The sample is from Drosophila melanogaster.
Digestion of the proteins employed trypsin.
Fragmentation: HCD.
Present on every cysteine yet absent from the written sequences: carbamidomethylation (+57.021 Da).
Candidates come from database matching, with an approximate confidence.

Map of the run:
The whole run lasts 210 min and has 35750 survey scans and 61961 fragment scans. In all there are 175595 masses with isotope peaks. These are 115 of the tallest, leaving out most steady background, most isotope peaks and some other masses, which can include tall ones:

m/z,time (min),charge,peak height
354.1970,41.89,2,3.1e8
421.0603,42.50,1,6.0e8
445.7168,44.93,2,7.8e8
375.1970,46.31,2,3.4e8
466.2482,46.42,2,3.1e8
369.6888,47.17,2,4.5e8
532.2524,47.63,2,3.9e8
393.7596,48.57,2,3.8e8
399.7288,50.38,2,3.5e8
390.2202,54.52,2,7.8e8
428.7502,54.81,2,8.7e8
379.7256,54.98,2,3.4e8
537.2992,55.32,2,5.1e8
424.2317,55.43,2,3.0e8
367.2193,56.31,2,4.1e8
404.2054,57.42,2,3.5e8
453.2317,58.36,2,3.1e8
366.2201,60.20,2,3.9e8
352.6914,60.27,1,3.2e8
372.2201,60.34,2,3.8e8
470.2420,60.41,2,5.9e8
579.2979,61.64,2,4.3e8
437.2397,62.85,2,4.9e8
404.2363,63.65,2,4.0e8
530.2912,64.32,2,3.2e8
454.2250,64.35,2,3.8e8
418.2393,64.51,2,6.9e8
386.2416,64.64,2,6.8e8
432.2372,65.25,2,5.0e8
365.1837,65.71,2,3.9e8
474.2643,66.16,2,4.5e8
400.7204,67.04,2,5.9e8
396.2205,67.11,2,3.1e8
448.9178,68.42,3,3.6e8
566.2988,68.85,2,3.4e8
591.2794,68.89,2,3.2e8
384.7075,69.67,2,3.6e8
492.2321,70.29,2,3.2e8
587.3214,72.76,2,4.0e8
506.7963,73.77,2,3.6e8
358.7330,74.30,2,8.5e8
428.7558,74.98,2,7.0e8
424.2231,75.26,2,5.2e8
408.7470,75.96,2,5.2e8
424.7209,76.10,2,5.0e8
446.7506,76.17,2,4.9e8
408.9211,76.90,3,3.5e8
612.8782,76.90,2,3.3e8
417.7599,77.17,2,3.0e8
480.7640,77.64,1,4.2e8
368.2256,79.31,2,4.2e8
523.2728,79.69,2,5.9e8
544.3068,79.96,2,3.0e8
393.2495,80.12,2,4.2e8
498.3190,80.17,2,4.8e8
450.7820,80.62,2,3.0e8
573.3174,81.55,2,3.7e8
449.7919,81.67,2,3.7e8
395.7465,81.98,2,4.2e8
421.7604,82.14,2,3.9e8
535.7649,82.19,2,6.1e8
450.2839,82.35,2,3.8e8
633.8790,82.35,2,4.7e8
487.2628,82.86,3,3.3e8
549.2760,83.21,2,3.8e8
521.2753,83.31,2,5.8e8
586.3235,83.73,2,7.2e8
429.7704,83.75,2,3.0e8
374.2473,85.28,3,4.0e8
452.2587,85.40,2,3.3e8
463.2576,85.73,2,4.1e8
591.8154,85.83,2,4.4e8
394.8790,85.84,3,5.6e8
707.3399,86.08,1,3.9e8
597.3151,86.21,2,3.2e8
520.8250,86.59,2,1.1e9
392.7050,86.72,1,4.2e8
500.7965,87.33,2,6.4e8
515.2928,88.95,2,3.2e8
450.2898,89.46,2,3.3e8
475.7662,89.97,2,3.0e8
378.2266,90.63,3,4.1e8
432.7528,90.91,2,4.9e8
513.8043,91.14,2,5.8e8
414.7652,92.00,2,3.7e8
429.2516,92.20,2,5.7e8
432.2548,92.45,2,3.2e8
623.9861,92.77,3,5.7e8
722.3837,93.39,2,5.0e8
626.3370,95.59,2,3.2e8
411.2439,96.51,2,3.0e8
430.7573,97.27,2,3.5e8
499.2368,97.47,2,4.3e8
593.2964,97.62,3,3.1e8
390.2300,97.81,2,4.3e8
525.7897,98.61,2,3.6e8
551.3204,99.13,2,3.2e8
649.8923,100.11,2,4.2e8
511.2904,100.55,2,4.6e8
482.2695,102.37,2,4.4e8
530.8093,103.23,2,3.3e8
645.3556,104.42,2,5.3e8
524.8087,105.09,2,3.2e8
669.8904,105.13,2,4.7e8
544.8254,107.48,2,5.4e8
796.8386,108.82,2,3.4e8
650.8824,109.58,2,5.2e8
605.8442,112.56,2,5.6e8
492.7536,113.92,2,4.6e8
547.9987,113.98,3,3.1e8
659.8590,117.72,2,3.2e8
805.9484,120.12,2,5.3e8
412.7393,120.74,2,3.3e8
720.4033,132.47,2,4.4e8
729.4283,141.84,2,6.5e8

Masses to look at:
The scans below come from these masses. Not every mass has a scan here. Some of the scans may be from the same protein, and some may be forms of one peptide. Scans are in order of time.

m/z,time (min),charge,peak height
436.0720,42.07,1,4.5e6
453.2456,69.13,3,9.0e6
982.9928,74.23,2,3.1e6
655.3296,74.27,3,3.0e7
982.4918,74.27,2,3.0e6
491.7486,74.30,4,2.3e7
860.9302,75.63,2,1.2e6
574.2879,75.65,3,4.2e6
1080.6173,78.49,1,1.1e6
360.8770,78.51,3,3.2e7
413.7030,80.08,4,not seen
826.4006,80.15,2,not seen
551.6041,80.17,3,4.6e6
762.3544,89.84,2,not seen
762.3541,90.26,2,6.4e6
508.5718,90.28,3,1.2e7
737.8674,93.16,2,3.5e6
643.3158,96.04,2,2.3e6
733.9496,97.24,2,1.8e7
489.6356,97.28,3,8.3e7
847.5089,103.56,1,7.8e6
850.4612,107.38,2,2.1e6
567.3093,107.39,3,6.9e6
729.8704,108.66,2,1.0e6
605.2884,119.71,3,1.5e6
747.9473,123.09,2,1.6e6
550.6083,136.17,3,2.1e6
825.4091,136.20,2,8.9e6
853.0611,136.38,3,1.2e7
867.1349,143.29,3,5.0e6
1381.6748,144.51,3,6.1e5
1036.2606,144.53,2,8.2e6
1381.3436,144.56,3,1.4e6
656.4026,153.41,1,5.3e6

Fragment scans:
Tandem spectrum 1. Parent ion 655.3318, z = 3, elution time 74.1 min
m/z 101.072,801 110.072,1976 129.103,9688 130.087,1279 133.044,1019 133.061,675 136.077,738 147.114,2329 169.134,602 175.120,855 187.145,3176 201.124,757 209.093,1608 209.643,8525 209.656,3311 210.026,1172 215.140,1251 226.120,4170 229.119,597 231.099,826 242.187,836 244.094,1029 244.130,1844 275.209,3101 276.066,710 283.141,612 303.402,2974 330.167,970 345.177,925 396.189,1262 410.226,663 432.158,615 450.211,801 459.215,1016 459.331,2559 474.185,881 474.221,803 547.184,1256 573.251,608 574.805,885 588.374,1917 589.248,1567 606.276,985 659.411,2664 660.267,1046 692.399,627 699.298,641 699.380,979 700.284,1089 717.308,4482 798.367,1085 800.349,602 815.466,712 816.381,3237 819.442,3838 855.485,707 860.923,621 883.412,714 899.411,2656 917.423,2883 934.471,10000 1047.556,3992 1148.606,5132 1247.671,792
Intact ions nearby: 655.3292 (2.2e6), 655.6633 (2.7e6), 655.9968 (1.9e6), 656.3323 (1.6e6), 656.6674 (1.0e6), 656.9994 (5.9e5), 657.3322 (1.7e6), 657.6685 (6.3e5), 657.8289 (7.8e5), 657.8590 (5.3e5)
Peptide: DKTEDQVTIDCAEAIKK
Confidence in the match: secure, 99%
Protein: Isocitrate dehydrogenase [NADP] (Idh, B7Z0E0)
Peak labels:
101.07: imm. Q
129.10: y1-H2O
130.09: y1-NH3
133.04: imm. C(cam)
147.11: y1
187.15: int TI-CO
201.12: int VT
215.14: int TI
226.12: b2-H2O
229.12: int ID
231.10: int TE
242.19: int IK
244.09: int DQ
244.13: b2
275.21: y2
276.07: int DC
330.17: int TID
345.18: b3
410.23: y7++
432.16: int CAEA
450.21: b8-H2O++
459.22: b8++
459.33: y4
474.19: int TEDQ
474.22: b4
574.81: y10++
588.37: y5
589.25: b5
659.41: y6
699.30: b6-H2O
700.28: b6-NH3
717.31: b6
798.37: b7-H2O
816.38: b7
819.44: y7
860.92: y15++
899.41: b8-H2O
917.42: b8
934.47: y8
1047.56: y9
1148.61: y10
1247.67: y11

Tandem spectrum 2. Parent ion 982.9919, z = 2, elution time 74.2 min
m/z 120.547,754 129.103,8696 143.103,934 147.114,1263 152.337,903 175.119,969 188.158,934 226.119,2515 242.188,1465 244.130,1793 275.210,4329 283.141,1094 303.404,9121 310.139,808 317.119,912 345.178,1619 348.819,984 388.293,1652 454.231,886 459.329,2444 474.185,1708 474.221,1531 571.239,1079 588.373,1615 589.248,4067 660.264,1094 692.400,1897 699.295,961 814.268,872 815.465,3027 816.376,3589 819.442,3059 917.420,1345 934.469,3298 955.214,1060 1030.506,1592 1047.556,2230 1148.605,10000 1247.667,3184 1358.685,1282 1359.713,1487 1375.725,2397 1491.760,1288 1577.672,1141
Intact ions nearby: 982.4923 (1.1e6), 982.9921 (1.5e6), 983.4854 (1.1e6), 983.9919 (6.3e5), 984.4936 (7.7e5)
Peptide: DKTEDQVTIDCAEAIKK with an M+1 precursor
Confidence in the match: secure, 99%
Protein: Isocitrate dehydrogenase [NADP] (Idh, B7Z0E0)
Peak labels:
129.10: y1-H2O
147.11: y1
226.12: b2-H2O
242.19: int IK
244.13: b2
275.21: y2
345.18: b3
388.29: y3
459.33: y4
474.19: int TEDQ
474.22: b4
571.24: b5-H2O
588.37: y5
589.25: b5
699.30: b6-H2O
816.38: b7
819.44: y7
917.42: b8
934.47: y8
1030.51: b9
1047.56: y9
1148.61: y10
1247.67: y11
1375.73: y12

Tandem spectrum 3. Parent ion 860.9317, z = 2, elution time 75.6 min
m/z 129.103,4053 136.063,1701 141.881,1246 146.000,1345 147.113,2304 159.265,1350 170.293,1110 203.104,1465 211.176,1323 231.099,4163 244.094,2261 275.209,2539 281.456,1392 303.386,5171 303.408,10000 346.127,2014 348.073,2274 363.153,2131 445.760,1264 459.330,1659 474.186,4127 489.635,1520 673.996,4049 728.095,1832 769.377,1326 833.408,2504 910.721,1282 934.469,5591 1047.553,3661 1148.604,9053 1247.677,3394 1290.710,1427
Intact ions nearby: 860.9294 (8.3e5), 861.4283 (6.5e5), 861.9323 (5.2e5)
Against scan 1, this peptide measures about 243.12 Da lighter. The peaks in common include that scan's y1, y2, y4, y8, y9, y10 and y11. Moved by the same mass: scan 1's b4 to 231.10 (b2 here), b5 to 346.13 (b3 here), b6 to 474.19 (b4 here).
Peptide: TEDQVTIDCAEAIKK
Confidence in the match: secure, 99%
Protein: Isocitrate dehydrogenase [NADP] (Idh, B7Z0E0)
Peak labels:
129.10: y1-H2O
147.11: y1
203.10: a2
231.10: b2
244.09: int DQ
275.21: y2
346.13: b3
459.33: y4
474.19: b4
769.38: b7-H2O
934.47: y8
1047.55: y9
1148.60: y10
1247.68: y11

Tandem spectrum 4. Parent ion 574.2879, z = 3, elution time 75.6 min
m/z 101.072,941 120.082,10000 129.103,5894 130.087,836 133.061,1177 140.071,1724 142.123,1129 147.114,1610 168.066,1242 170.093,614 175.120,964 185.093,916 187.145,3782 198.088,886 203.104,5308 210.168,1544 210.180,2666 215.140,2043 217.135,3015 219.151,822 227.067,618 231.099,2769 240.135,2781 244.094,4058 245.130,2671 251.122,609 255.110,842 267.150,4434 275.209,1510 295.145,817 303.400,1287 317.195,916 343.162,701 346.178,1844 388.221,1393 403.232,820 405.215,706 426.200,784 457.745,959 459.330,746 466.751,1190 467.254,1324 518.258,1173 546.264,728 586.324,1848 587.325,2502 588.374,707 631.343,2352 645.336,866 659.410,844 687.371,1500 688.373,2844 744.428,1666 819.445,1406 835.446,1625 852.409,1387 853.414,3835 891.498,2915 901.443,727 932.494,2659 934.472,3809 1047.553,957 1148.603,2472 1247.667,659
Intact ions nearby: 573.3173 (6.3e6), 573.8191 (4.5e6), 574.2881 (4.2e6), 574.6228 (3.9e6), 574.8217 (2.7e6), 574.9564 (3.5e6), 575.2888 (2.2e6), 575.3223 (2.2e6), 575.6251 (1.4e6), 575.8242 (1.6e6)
Same neutral mass as scan 3, in a different charge state and at about the same time. Shared peaks include that scan's b2, y1, y2, y4, y8, y9, y10 and y11.
Peptide: TEDQVTIDCAEAIKK
Confidence in the match: secure, 99%
Protein: Isocitrate dehydrogenase [NADP] (Idh, B7Z0E0)
Peak labels:
101.07: imm. Q
129.10: y1-H2O
130.09: y1-NH3
147.11: y1
203.10: a2
231.10: b2
275.21: y2
343.16: int DQV
459.33: y4
588.37: y5
659.41: y6
688.37: y12++
819.45: y7
934.47: y8
1047.55: y9
1148.60: y10
1247.67: y11

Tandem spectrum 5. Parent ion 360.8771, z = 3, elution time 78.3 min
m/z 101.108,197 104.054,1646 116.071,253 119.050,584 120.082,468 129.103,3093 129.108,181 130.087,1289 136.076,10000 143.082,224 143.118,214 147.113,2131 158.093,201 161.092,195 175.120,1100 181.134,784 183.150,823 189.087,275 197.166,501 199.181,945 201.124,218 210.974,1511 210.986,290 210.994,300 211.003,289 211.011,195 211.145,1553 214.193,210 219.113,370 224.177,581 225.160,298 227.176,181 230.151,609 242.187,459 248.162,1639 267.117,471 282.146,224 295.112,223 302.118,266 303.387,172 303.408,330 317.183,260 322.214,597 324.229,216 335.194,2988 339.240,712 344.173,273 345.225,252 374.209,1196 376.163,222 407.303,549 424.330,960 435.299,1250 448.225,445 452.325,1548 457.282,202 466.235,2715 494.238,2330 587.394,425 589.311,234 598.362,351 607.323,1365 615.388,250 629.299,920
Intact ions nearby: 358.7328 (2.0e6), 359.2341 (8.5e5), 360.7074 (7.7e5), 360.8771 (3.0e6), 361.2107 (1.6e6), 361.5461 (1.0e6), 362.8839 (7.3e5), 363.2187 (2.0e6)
Peptide: KLPLYMSTK
Confidence in the match: secure, 99%
Protein: Isocitrate dehydrogenase [NADP] (Idh, B7Z0E0)
Peak labels:
101.11: a1
104.05: imm. M
116.07: y2-NH3++
129.10: y1-H2O
130.09: y1-NH3
136.08: imm. Y
147.11: y1
161.09: int ST-CO
183.15: int LP-CO
189.09: int ST
211.15: int LP
214.19: a2
224.18: b2-H2O
225.16: b2-NH3
230.15: y2-H2O
242.19: b2
248.16: y2
267.12: int YM-CO
295.11: int YM
317.18: y3-H2O
322.21: b3-NH3
324.23: int LPL
335.19: y3
339.24: b3
374.21: int PLY
424.33: a4
435.30: b4-NH3
448.23: y4-H2O
452.33: b4
466.24: y4
587.39: a5
598.36: b5-NH3
615.39: b5
629.30: y5

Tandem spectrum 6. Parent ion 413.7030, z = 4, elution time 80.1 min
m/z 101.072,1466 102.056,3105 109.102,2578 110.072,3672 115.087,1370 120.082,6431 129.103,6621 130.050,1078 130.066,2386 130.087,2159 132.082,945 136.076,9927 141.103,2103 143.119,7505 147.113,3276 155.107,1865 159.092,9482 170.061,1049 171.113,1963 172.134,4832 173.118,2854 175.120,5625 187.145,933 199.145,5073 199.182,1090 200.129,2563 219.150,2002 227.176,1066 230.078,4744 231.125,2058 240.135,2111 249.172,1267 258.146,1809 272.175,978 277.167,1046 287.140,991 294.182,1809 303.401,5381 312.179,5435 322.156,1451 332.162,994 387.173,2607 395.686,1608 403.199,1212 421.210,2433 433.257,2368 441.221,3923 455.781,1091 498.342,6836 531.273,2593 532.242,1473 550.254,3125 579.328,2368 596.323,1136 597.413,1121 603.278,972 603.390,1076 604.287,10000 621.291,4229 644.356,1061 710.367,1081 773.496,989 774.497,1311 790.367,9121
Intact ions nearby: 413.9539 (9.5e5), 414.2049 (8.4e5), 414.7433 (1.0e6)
Peptide: KEYEAAGIWYEHR
Confidence in the match: secure, 99%
Protein: Isocitrate dehydrogenase [NADP] (Idh, B7Z0E0)
Peak labels:
102.06: imm. E
110.07: imm. H
136.08: imm. Y
143.12: int GI-CO
159.09: imm. W
171.11: int GI
175.12: y1
240.14: b2-H2O
258.15: b2
312.18: y2
387.17: y5-NH3++
395.69: y5++
403.20: b3-H2O
421.21: b3
441.22: y3
532.24: b4-H2O
550.25: b4
603.28: b5-H2O
604.29: y4
621.29: b5
790.37: y5

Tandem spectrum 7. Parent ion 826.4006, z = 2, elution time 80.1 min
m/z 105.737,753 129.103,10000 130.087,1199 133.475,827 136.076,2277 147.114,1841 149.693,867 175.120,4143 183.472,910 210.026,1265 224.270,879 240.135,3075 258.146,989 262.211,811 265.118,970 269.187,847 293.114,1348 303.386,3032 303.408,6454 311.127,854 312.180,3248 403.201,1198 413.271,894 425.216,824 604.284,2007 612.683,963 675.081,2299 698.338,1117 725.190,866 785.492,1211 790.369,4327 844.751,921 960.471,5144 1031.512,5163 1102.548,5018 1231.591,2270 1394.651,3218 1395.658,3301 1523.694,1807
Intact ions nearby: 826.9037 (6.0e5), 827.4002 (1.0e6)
The same neutral mass as scan 6, at another charge and at about the same time. Recurring here: scan 6's b2, y1, y2, y4 and y5.
Peptide: KEYEAAGIWYEHR
Confidence in the match: secure, 99%
Protein: Isocitrate dehydrogenase [NADP] (Idh, B7Z0E0)
Peak labels:
136.08: imm. Y
175.12: y1
240.14: b2-H2O
258.15: b2
265.12: int EY-CO
293.11: int EY
312.18: y2
403.20: b3-H2O
604.28: y4
790.37: y5
960.47: y7
1031.51: y8
1102.55: y9
1231.59: y10
1394.65: y11
1395.66: y11 M+1
1523.69: y12

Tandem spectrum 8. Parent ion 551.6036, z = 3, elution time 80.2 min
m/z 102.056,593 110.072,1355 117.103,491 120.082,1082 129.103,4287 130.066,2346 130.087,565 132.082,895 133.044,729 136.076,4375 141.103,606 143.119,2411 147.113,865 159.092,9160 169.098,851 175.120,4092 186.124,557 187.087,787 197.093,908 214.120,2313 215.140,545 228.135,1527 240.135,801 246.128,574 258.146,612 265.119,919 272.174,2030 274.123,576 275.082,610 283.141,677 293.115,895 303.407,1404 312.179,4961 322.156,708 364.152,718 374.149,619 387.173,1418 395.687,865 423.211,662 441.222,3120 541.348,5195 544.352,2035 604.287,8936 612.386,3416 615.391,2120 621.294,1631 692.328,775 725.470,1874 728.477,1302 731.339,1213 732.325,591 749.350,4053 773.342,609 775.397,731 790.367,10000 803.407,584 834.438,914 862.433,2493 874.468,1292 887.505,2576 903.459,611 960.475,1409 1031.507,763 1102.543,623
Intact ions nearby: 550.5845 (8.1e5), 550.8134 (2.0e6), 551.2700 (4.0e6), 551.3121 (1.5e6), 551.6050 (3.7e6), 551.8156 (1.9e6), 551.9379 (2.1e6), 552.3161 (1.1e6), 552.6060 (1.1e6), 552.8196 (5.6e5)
Peptide: KEYEAAGIWYEHR with an M+1 precursor
Confidence in the match: secure, 99%
Protein: Isocitrate dehydrogenase [NADP] (Idh, B7Z0E0)
Peak labels:
102.06: imm. E
110.07: imm. H
136.08: imm. Y
159.09: imm. W
175.12: y1
240.14: b2-H2O
258.15: b2
265.12: int EY-CO
293.12: int EY
312.18: y2
364.15: int YEA
387.17: y5-NH3++
395.69: y5++
423.21: y3-H2O
441.22: y3
604.29: y4
621.29: b5
692.33: b6
731.34: b7-H2O
732.33: b7-NH3
749.35: b7
773.34: y5-NH3
790.37: y5
834.44: a8
862.43: b8
903.46: y6
960.48: y7
1031.51: y8
1102.54: y9

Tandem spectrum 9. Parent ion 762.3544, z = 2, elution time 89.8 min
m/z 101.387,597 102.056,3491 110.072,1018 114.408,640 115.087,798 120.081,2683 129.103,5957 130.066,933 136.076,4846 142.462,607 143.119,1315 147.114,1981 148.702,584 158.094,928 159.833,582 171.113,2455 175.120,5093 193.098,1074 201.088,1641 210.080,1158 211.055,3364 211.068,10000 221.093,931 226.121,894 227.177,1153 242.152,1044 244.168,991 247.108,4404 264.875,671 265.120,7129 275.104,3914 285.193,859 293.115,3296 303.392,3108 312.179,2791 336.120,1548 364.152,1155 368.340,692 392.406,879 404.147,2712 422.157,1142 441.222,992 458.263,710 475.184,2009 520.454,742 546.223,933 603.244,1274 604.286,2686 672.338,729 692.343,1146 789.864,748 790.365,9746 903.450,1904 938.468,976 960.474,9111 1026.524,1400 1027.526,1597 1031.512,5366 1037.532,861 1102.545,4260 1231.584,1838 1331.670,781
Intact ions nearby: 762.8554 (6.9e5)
Compared with scan 6, this peptide measures about 128.09 Da lighter. Shared peaks include that scan's y1, y2, y3, y4 and y5. Shifted by that mass: scan 6's b3 to 293.12 (b2 here), b4 to 422.16 (b3 here).
Peptide: EYEAAGIWYEHR
Confidence in the match: secure, 99%
Protein: Isocitrate dehydrogenase [NADP] (Idh, B7Z0E0)
Peak labels:
102.06: a1
110.07: imm. H
136.08: imm. Y
143.12: int GI-CO
158.09: y1-NH3
171.11: int GI
175.12: y1
201.09: int EA
242.15: int AGI
265.12: a2
275.10: b2-H2O
293.12: b2
312.18: y2
364.15: int YEA
404.15: b3-H2O
422.16: b3
441.22: y3
475.18: b4-H2O
546.22: b5-H2O
603.24: b6-H2O
604.29: y4
790.37: y5
903.45: y6
960.47: y7
1031.51: y8
1102.55: y9
1231.58: y10

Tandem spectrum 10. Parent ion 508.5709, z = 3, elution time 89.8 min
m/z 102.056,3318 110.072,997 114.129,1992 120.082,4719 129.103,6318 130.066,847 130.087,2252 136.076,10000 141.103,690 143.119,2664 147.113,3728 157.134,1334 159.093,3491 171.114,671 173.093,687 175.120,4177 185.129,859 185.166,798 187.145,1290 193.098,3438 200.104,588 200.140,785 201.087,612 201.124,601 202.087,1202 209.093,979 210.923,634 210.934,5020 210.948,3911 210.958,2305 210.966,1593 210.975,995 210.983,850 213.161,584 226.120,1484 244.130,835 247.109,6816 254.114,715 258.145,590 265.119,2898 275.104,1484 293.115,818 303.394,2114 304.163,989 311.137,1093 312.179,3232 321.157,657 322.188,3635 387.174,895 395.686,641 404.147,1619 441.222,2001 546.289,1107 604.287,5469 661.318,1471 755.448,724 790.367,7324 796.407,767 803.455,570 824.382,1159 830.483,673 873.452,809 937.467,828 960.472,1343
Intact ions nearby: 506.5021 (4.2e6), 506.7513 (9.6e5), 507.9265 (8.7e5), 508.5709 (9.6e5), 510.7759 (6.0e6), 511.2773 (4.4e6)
The same neutral mass as scan 9, at another charge and at about the same time. Shared peaks include that scan's b2, y1, y2, y3, y4, y5 and y7.
Peptide: EYEAAGIWYEHR
Confidence in the match: secure, 99%
Protein: Isocitrate dehydrogenase [NADP] (Idh, B7Z0E0)
Peak labels:
102.06: a1
110.07: imm. H
136.08: imm. Y
159.09: imm. W
175.12: y1
200.10: int AAG
265.12: a2
275.10: b2-H2O
293.12: b2
312.18: y2
387.17: y5-NH3++
395.69: y5++
404.15: b3-H2O
441.22: y3
604.29: y4
790.37: y5
960.47: y7

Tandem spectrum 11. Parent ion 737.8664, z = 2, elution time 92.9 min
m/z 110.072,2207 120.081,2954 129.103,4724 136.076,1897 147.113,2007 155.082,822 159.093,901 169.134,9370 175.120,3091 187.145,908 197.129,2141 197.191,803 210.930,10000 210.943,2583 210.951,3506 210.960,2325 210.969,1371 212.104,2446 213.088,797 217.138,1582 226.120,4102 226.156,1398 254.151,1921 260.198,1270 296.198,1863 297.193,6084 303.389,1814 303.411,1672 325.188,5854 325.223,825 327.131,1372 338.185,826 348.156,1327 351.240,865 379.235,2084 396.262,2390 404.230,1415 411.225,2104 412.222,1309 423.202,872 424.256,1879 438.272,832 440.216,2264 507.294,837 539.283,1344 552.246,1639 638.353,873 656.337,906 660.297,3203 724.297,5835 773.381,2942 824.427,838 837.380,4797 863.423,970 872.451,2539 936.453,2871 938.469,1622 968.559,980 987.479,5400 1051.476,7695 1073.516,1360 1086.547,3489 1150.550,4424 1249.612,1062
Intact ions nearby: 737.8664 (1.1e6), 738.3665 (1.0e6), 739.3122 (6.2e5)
Peptide: AGPVVDVLGDEM[+15.9949]TR
Confidence in the match: secure, 99%
Protein: Isocitrate dehydrogenase [NADP] (Idh, B7Z0E0)
Peak labels:
175.12: y1
226.12: b3
254.15: int GPV
296.20: int PVV
297.19: a4
325.19: b4
396.26: a5
411.23: int PVVD
423.20: y3
424.26: b5
539.28: b6
552.25: y4
638.35: b7
660.30: y6-CH4SO
724.30: y6
773.38: y7-CH4SO
837.38: y7
872.45: y8-CH4SO
936.45: y8
987.48: y9-CH4SO
1051.48: y9
1086.55: y10-CH4SO
1150.55: y10
1249.61: y11

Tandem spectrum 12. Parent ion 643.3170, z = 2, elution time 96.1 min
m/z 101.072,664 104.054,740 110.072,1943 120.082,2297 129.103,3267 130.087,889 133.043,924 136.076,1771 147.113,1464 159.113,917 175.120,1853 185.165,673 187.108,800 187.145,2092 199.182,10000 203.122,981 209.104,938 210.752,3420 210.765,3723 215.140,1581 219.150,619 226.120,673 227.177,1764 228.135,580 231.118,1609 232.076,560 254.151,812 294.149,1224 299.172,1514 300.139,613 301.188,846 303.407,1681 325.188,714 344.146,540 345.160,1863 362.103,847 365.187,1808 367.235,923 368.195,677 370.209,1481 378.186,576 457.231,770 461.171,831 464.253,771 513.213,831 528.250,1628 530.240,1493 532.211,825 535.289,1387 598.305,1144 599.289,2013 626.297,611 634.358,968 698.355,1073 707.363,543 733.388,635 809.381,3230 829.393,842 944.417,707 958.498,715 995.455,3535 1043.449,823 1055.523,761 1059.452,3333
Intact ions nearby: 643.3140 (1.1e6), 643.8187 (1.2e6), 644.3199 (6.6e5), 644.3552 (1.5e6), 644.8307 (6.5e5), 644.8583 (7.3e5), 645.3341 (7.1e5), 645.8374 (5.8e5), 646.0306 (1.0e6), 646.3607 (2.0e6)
Peptide: LIDDMVAYAM[+15.9949]K
Confidence in the match: secure, 99%
Protein: Isocitrate dehydrogenase [NADP] (Idh, B7Z0E0)
Peak labels:
104.05: imm. M
129.10: y1-H2O
130.09: y1-NH3
136.08: imm. Y
147.11: y1
199.18: a2
227.18: b2
294.15: y2
301.19: y3-CH4SO
344.15: int IDD
362.10: int DDM
365.19: y3
457.23: b4
461.17: int DDMV
464.25: y4-CH4SO
528.25: y4
535.29: y5-CH4SO
599.29: y5
634.36: y6-CH4SO
698.36: y6
829.39: y7
944.42: y8
995.46: y9-CH4SO
1059.45: y9

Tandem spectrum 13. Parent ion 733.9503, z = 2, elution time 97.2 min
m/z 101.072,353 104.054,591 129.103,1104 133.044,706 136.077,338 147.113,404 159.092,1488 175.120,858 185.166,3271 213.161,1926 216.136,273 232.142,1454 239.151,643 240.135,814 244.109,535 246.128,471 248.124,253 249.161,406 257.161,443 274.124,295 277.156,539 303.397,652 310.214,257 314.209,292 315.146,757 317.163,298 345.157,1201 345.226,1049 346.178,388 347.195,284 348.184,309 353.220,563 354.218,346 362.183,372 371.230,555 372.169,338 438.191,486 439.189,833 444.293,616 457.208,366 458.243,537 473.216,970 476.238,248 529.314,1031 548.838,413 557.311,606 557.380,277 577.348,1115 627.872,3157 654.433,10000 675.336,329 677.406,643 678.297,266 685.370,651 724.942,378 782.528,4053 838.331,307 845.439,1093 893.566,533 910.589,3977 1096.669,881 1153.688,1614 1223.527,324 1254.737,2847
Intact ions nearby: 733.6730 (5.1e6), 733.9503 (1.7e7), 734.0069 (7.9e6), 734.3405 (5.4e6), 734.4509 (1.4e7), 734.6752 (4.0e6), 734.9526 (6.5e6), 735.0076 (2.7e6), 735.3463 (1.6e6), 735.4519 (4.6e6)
Peptide: LVTGWQKPIVIGR
Confidence in the match: secure, 99%
Protein: Isocitrate dehydrogenase [NADP] (Idh, B7Z0E0)
Peak labels:
101.07: imm. Q
159.09: imm. W
175.12: y1
185.17: a2
213.16: b2
232.14: y2
244.11: int GW
257.16: int QK
310.21: int PIV
314.21: b3
315.15: int WQ
345.16: int TGW
345.23: y3
353.22: b4-H2O
371.23: b4
372.17: int GWQ
444.29: y4
473.22: int TGWQ
529.31: a5
548.84: y9++
557.31: b5
557.38: y5
577.35: y10++
627.87: y11++
654.43: y6
677.41: y12++
685.37: b6
724.94: prec-H2O++
782.53: y7
893.57: y8-NH3
910.59: y8
1096.67: y9
1153.69: y10
1254.74: y11

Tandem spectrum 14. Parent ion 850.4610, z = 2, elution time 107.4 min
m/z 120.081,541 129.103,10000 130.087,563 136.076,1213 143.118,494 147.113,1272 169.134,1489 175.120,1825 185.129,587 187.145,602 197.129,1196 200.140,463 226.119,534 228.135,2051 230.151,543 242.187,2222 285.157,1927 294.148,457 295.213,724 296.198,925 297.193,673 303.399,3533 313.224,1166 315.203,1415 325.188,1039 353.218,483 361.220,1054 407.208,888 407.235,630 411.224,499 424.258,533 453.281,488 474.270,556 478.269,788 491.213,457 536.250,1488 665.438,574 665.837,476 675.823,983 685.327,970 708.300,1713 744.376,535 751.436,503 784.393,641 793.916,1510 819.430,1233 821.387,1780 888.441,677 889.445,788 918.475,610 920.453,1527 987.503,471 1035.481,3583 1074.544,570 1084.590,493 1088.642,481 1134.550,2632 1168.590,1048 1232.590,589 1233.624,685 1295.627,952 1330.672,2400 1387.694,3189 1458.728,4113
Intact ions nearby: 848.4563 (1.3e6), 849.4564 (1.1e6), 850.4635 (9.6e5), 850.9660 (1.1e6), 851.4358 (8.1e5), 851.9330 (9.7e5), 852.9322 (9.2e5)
Peptide: IKAGPVVDVLGDEMTR
Confidence in the match: secure, 99%
Protein: Isocitrate dehydrogenase [NADP] (Idh, B7Z0E0)
Peak labels:
169.13: int PV-CO
175.12: y1
197.13: int PV
200.14: int KA
226.12: int AGP
242.19: b2
295.21: b3-H2O
296.20: b3-NH3
313.22: b3
325.19: int AGPV
353.22: b4-NH3
407.21: y3
411.22: int PVVD
536.25: y4
665.44: b7
665.84: y12++
708.30: y6
793.92: y15++
821.39: y7
920.45: y8
1035.48: y9
1134.55: y10
1233.62: y11
1330.67: y12
1387.69: y13
1458.73: y14

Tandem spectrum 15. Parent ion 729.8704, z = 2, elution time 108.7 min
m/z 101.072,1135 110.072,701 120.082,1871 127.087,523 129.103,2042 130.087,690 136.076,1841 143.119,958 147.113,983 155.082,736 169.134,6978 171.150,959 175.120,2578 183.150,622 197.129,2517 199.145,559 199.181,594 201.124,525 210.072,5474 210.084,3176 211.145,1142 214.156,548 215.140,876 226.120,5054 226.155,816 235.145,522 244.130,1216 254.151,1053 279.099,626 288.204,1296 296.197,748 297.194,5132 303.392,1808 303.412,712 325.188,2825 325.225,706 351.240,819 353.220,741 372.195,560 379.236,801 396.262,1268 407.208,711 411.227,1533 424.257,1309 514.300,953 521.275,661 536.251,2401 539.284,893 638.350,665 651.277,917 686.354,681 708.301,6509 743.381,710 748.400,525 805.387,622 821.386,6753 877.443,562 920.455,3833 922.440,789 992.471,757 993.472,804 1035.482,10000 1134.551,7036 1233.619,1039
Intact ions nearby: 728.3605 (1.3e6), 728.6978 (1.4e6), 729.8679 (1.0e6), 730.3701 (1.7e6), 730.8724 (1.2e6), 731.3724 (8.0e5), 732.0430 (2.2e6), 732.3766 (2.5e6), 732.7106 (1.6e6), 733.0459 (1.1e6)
Compared with scan 11, this peptide measures about 15.99 Da lighter. Shared peaks include that scan's b3, b4, b5, b6, b7 and y1. Moved by the same mass: scan 11's y3 to 407.21, y4 to 536.25, y6 to 708.30, y7 to 821.39, y8 to 920.46.
Peptide: AGPVVDVLGDEMTR
Confidence in the match: secure, 99%
Protein: Isocitrate dehydrogenase [NADP] (Idh, B7Z0E0)
Peak labels:
101.07: a2
127.09: int GP-CO
155.08: int GP
169.13: int PV-CO
171.15: int VV-CO
175.12: y1
197.13: int PV
199.15: int VV
226.12: b3
254.15: int GPV
296.20: int PVV
297.19: a4
325.19: b4
353.22: int GPVV
396.26: a5
407.21: y3
411.23: int PVVD
424.26: b5
521.28: b6-H2O
536.25: y4
539.28: b6
638.35: b7
651.28: y5
708.30: y6
821.39: y7
920.46: y8
1035.48: y9
1134.55: y10
1233.62: y11
Probably co-isolated: GSVVYDSLANGKDESFPELR (3+), giving b3 244.13, y2 288.20, y4 514.30, y6 748.40, y7 877.44, y8 992.47

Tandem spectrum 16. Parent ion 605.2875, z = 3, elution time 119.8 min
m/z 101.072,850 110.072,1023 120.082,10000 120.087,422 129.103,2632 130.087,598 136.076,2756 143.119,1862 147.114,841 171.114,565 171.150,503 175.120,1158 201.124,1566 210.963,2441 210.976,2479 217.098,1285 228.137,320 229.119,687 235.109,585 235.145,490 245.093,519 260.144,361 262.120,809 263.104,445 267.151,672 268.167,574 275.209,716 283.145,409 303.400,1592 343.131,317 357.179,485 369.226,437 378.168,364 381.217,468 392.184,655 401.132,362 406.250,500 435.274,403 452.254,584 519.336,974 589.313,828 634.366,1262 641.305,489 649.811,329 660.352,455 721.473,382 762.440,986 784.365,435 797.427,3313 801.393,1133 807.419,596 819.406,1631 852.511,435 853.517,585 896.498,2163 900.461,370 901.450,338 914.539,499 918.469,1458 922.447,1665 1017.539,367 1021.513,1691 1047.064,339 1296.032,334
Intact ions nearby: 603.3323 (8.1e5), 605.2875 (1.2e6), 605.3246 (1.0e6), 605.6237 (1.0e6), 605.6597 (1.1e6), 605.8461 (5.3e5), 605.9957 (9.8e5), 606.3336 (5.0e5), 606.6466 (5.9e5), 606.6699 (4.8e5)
Peptide: FNTDDSIVDFAHASFK
Confidence in the match: secure, 99%
Protein: Isocitrate dehydrogenase [NADP] (Idh, B7Z0E0)
Peak labels:
110.07: imm. H
120.08: imm. F
129.10: y1-H2O
130.09: y1-NH3
147.11: y1
245.09: b2-NH3
262.12: b2
381.22: y3
452.25: y4
589.31: y5
660.35: y6
807.42: y7
922.45: y8
1021.51: y9

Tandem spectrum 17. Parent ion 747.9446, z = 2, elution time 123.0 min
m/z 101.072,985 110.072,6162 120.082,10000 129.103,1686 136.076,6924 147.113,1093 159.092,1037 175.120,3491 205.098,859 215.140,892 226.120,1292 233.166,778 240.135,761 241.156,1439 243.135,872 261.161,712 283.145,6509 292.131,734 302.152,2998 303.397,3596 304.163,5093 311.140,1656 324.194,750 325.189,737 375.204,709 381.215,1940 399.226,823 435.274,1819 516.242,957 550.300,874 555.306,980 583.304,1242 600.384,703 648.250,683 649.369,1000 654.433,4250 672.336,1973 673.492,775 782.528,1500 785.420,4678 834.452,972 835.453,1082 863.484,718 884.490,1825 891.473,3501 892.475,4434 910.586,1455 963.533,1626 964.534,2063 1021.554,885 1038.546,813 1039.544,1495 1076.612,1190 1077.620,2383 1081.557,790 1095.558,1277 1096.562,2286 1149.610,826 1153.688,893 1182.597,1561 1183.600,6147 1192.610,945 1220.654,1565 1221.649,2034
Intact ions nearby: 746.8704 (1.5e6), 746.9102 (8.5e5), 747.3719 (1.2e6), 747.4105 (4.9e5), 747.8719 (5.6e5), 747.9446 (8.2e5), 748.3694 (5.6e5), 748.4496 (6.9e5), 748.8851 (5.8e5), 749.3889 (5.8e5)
Peptide: [+27.9949]-LVTGWQKPIVIGR
Confidence in the match: outside chance, 35%
Not ruled out: another sequence or form [favoured, 65%]
Protein: Isocitrate dehydrogenase [NADP] (Idh, B7Z0E0), if the peptide is right
Peak labels:
101.07: imm. Q
159.09: imm. W
175.12: y1
241.16: b2
324.19: b3-H2O
381.22: b4-H2O
399.23: b4
654.43: y6
782.53: y7
910.59: y8
1153.69: y10

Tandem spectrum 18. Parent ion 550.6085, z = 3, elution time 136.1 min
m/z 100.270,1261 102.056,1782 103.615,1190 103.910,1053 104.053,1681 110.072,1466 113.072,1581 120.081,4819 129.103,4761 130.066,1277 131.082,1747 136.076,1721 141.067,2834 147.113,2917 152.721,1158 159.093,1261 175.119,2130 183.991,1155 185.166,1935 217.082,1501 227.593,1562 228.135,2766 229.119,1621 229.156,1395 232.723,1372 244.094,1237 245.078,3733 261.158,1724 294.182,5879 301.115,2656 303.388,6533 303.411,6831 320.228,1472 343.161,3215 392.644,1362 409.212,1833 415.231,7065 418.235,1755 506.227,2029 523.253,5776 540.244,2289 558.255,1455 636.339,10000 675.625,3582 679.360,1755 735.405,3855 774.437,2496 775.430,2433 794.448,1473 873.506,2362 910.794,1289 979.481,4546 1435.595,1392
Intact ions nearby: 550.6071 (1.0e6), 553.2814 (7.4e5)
Peptide: GTDGQVIDEVINDFK
Confidence in the match: secure, 99%
Protein: Isocitrate dehydrogenase [NADP] (Idh, B7Z0E0)
Peak labels:
102.06: imm. E
120.08: imm. F
129.10: y1-H2O
131.08: a2
141.07: b2-H2O
147.11: y1
294.18: y2
301.12: int DGQ
343.16: int IND
409.21: y3
506.23: y4-NH3
523.25: y4
540.24: b6-H2O
558.26: b6
636.34: y5
735.41: y6
979.48: y8

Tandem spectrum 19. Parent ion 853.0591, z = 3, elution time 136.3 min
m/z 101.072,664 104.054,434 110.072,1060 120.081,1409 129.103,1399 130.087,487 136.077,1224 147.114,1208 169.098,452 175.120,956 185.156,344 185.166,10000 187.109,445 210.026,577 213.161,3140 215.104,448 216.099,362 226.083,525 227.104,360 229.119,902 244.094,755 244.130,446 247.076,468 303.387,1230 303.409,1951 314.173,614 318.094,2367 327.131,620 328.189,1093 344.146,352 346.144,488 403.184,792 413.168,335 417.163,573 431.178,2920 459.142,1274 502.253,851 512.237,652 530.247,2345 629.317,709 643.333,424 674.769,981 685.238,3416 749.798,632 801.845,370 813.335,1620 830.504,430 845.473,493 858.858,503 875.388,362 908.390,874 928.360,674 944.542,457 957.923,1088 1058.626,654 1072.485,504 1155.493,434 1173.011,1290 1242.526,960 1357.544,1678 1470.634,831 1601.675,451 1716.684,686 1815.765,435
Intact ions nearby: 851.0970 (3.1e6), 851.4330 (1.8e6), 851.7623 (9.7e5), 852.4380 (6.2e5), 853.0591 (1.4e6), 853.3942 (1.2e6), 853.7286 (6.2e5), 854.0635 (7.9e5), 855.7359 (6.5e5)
Peptide: none found

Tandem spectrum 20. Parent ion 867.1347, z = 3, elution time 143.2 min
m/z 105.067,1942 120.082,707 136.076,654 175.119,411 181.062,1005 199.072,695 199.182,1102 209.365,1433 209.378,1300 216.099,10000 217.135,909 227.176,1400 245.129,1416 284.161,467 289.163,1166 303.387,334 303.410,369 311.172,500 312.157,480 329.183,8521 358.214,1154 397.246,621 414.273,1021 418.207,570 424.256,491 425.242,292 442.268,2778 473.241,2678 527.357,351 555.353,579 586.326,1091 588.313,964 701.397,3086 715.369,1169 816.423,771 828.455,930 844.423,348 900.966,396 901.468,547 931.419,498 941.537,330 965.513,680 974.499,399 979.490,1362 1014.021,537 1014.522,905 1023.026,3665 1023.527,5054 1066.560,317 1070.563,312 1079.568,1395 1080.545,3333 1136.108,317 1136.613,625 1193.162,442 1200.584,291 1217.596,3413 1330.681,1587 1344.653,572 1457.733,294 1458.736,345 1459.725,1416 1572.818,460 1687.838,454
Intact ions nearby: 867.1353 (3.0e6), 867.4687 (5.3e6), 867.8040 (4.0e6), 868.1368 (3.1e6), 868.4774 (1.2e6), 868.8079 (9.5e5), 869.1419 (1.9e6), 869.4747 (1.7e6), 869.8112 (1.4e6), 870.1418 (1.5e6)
Peptide: SQLILPFLDIELHTYDLGIENR
Confidence in the match: secure, 99%
Protein: Isocitrate dehydrogenase [NADP] (Idh, B7Z0E0)
Peak labels:
120.08: imm. F
136.08: imm. Y
175.12: y1
199.07: b2-NH3
199.18: int LI-CO
216.10: b2
217.14: int PF-CO
227.18: int LI
245.13: int PF
289.16: y2
311.17: b3-H2O
312.16: b3-NH3
329.18: b3
358.21: int LPF
414.27: a4
418.21: y3
424.26: b4-H2O
425.24: b4-NH3
442.27: b4
473.24: int PFLD
527.36: a5
555.35: b5
586.33: int PFLDI
588.31: y5
701.40: y6
715.37: int PFLDIE
816.42: y7
844.42: y14++
900.97: y15++
901.47: y15++ M+1
974.50: y16++
979.49: y8
1014.02: y17-H2O++
1014.52: y17-H2O++ M+1
1023.03: y17++
1023.53: y17++ M+1
1070.56: y18-H2O++
1079.57: y18++
1080.55: y9
1136.11: y19++
1136.61: y19++ M+1
1217.60: y10
1330.68: y11
1459.73: y12
1572.82: y13
1687.84: y14

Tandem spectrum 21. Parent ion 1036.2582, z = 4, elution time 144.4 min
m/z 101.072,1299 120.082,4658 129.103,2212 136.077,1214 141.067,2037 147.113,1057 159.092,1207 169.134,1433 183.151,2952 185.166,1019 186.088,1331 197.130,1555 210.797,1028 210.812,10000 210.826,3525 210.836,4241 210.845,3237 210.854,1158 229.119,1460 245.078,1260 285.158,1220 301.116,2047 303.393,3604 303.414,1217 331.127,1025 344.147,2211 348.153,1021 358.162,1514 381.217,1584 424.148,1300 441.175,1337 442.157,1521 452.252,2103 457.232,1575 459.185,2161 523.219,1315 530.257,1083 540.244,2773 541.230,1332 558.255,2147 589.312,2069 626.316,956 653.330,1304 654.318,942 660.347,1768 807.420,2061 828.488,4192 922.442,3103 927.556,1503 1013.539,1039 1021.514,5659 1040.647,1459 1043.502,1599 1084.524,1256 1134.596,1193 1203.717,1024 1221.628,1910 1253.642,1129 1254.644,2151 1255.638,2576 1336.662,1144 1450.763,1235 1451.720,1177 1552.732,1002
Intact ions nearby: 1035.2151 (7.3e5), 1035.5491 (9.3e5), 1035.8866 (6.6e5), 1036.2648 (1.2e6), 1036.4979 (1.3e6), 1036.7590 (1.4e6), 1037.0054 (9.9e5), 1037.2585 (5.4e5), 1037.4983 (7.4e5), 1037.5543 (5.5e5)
Peptide: GTDGQVIDEVINDFKGPGIALGMFNTDDSIVDFAHASFK with an M+1 precursor
Confidence in the match: favoured, 80%
Not ruled out: GTDGQVIDEVIN[+0.9840]DFKGPGIALGMFNTDDSIVDFAHASFK [outside chance, 5%]; another sequence or form [outside chance, 15%]
The 1 Da shift has two readings: isotope or deamidation.
Protein: Isocitrate dehydrogenase [NADP] (Idh, B7Z0E0)
Peak labels (best match):
101.07: imm. Q
120.08: imm. F
129.10: y1-H2O
141.07: b2-H2O
147.11: y1
285.16: int GQV
301.12: int DGQ
331.13: b4
344.15: int DEV
358.16: int IDE
381.22: y3
441.18: b5-H2O
442.16: b5-NH3
452.25: y4
457.23: int VIDE
459.19: b5
530.26: a6
540.24: b6-H2O
541.23: b6-NH3
558.26: b6
589.31: y5
653.33: b7-H2O
654.32: b7-NH3
660.35: y6
807.42: y7
922.44: y8
1021.51: y9
1084.52: y20-H2O++
1134.60: y10
1221.63: y11
1336.66: y12
1552.73: y14

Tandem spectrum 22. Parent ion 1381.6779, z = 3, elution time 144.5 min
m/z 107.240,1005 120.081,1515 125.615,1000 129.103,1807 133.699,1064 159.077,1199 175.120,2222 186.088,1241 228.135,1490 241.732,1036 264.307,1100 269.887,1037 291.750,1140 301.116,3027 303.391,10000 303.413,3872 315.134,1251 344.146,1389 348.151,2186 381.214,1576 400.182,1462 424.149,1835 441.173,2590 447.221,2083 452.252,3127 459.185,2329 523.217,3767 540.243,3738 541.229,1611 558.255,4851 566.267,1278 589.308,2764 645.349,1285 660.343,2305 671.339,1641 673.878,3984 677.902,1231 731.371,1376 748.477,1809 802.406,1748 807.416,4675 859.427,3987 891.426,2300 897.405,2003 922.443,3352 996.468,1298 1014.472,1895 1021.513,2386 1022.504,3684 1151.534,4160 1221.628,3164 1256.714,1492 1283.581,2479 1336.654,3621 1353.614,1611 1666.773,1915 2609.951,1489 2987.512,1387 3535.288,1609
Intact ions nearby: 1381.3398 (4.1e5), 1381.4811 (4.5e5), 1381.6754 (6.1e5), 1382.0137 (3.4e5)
Peptide: GTDGQVIDEVINDFKGPGIALGMFNTDDSIVDFAHASFK with an M+2 precursor
Confidence in the match: probable, 85%
Not ruled out: another sequence or form [outside chance, 15%]
Protein: Isocitrate dehydrogenase [NADP] (Idh, B7Z0E0)
Peak labels:
120.08: imm. F
129.10: y1-H2O
159.08: b2
301.12: int DGQ
344.15: int DEV
381.21: y3
400.18: int DGQV
441.17: b5-H2O
452.25: y4
459.19: b5
540.24: b6-H2O
541.23: b6-NH3
558.26: b6
589.31: y5
660.34: y6
671.34: b7
807.42: y7
897.41: b9-H2O
922.44: y8
996.47: b10-H2O
1014.47: b10
1021.51: y9
1221.63: y11
1336.65: y12
1666.77: y15

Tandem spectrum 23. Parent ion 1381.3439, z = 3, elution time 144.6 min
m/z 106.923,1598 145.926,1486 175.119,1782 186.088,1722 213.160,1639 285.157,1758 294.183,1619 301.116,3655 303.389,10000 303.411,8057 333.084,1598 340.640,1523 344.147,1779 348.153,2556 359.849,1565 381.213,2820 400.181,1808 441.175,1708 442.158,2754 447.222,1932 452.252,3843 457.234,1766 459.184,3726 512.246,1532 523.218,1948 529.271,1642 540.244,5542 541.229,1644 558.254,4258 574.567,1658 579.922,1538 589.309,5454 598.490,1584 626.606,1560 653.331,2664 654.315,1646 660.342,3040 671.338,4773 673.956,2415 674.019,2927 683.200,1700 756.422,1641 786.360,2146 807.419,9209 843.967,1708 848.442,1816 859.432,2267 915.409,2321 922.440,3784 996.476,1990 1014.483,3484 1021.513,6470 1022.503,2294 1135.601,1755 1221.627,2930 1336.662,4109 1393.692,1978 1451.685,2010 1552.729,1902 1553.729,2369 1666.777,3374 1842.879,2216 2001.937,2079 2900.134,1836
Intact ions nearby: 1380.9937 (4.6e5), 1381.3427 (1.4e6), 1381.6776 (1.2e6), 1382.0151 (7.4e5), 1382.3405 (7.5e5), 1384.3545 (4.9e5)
Peptide: GTDGQVIDEVINDFKGPGIALGMFNTDDSIVDFAHASFK with an M+1 precursor
Confidence in the match: probable, 95%
Protein: Isocitrate dehydrogenase [NADP] (Idh, B7Z0E0)
Peak labels:
186.09: int GQ
213.16: int VI
285.16: int GQV
294.18: y2
301.12: int DGQ
344.15: int DEV
381.21: y3
400.18: int DGQV
441.18: b5-H2O
442.16: b5-NH3
452.25: y4
457.23: int VIDE
459.18: b5
540.24: b6-H2O
541.23: b6-NH3
558.25: b6
589.31: y5
653.33: b7-H2O
654.32: b7-NH3
660.34: y6
671.34: b7
786.36: b8
807.42: y7
915.41: b9
922.44: y8
996.48: b10-H2O
1014.48: b10
1021.51: y9
1221.63: y11
1336.66: y12
1451.69: y13
1552.73: y14
1553.73: y14 M+1
1666.78: y15
1842.88: b18
2001.94: y18

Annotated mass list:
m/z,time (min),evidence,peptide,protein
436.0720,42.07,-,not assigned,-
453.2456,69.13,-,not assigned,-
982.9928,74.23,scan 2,DKTEDQVTIDCAEAIKK with an M+1 precursor,Idh
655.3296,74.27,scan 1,DKTEDQVTIDCAEAIKK,Idh
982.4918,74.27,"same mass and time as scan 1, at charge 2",DKTEDQVTIDCAEAIKK,Idh
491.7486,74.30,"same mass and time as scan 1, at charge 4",DKTEDQVTIDCAEAIKK,Idh
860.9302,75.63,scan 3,TEDQVTIDCAEAIKK,Idh
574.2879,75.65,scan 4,TEDQVTIDCAEAIKK,Idh
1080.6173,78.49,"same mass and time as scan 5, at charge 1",KLPLYMSTK,Idh
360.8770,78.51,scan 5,KLPLYMSTK,Idh
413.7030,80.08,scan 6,KEYEAAGIWYEHR,Idh
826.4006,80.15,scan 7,KEYEAAGIWYEHR,Idh
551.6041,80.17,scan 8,KEYEAAGIWYEHR with an M+1 precursor,Idh
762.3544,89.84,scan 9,EYEAAGIWYEHR,Idh
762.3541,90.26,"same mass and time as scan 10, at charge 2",EYEAAGIWYEHR,Idh
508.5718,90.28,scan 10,EYEAAGIWYEHR,Idh
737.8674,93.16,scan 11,AGPVVDVLGDEM[+15.9949]TR,Idh
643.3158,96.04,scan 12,LIDDMVAYAM[+15.9949]K,Idh
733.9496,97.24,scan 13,LVTGWQKPIVIGR,Idh
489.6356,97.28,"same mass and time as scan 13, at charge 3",LVTGWQKPIVIGR,Idh
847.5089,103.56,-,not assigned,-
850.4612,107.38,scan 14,IKAGPVVDVLGDEMTR,Idh
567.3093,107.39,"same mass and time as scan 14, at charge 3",IKAGPVVDVLGDEMTR,Idh
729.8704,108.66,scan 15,AGPVVDVLGDEMTR,Idh
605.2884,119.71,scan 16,FNTDDSIVDFAHASFK,Idh
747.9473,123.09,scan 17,[+27.9949]-LVTGWQKPIVIGR (only a guess),"Idh, if the peptide is right"
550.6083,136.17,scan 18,GTDGQVIDEVINDFK,Idh
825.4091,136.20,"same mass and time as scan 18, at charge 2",GTDGQVIDEVINDFK,Idh
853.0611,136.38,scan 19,not assigned,-
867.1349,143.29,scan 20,SQLILPFLDIELHTYDLGIENR,Idh
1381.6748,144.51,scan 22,GTDGQVIDEVINDFKGPGIALGMFNTDDSIVDFAHASFK with an M+2 precursor,Idh
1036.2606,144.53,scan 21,GTDGQVIDEVINDFKGPGIALGMFNTDDSIVDFAHASFK with an M+1 precursor (uncertain),Idh
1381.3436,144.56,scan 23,GTDGQVIDEVINDFKGPGIALGMFNTDDSIVDFAHASFK with an M+1 precursor,Idh
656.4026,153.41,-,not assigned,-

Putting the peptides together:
- Scans 1, 2, 3, 4, 5, 6, 7, 8, 9, 10, 11, 12, 13, 14, 15, 16, 18, 20, 21, 22 and 23: 13 peptides of Isocitrate dehydrogenase [NADP] (Idh, B7Z0E0). These scans cover residues 68-83, 91-129, 183-195, 221-259, 265-273 and 298-321 of its 479 residues. Scan 17 may belong here too.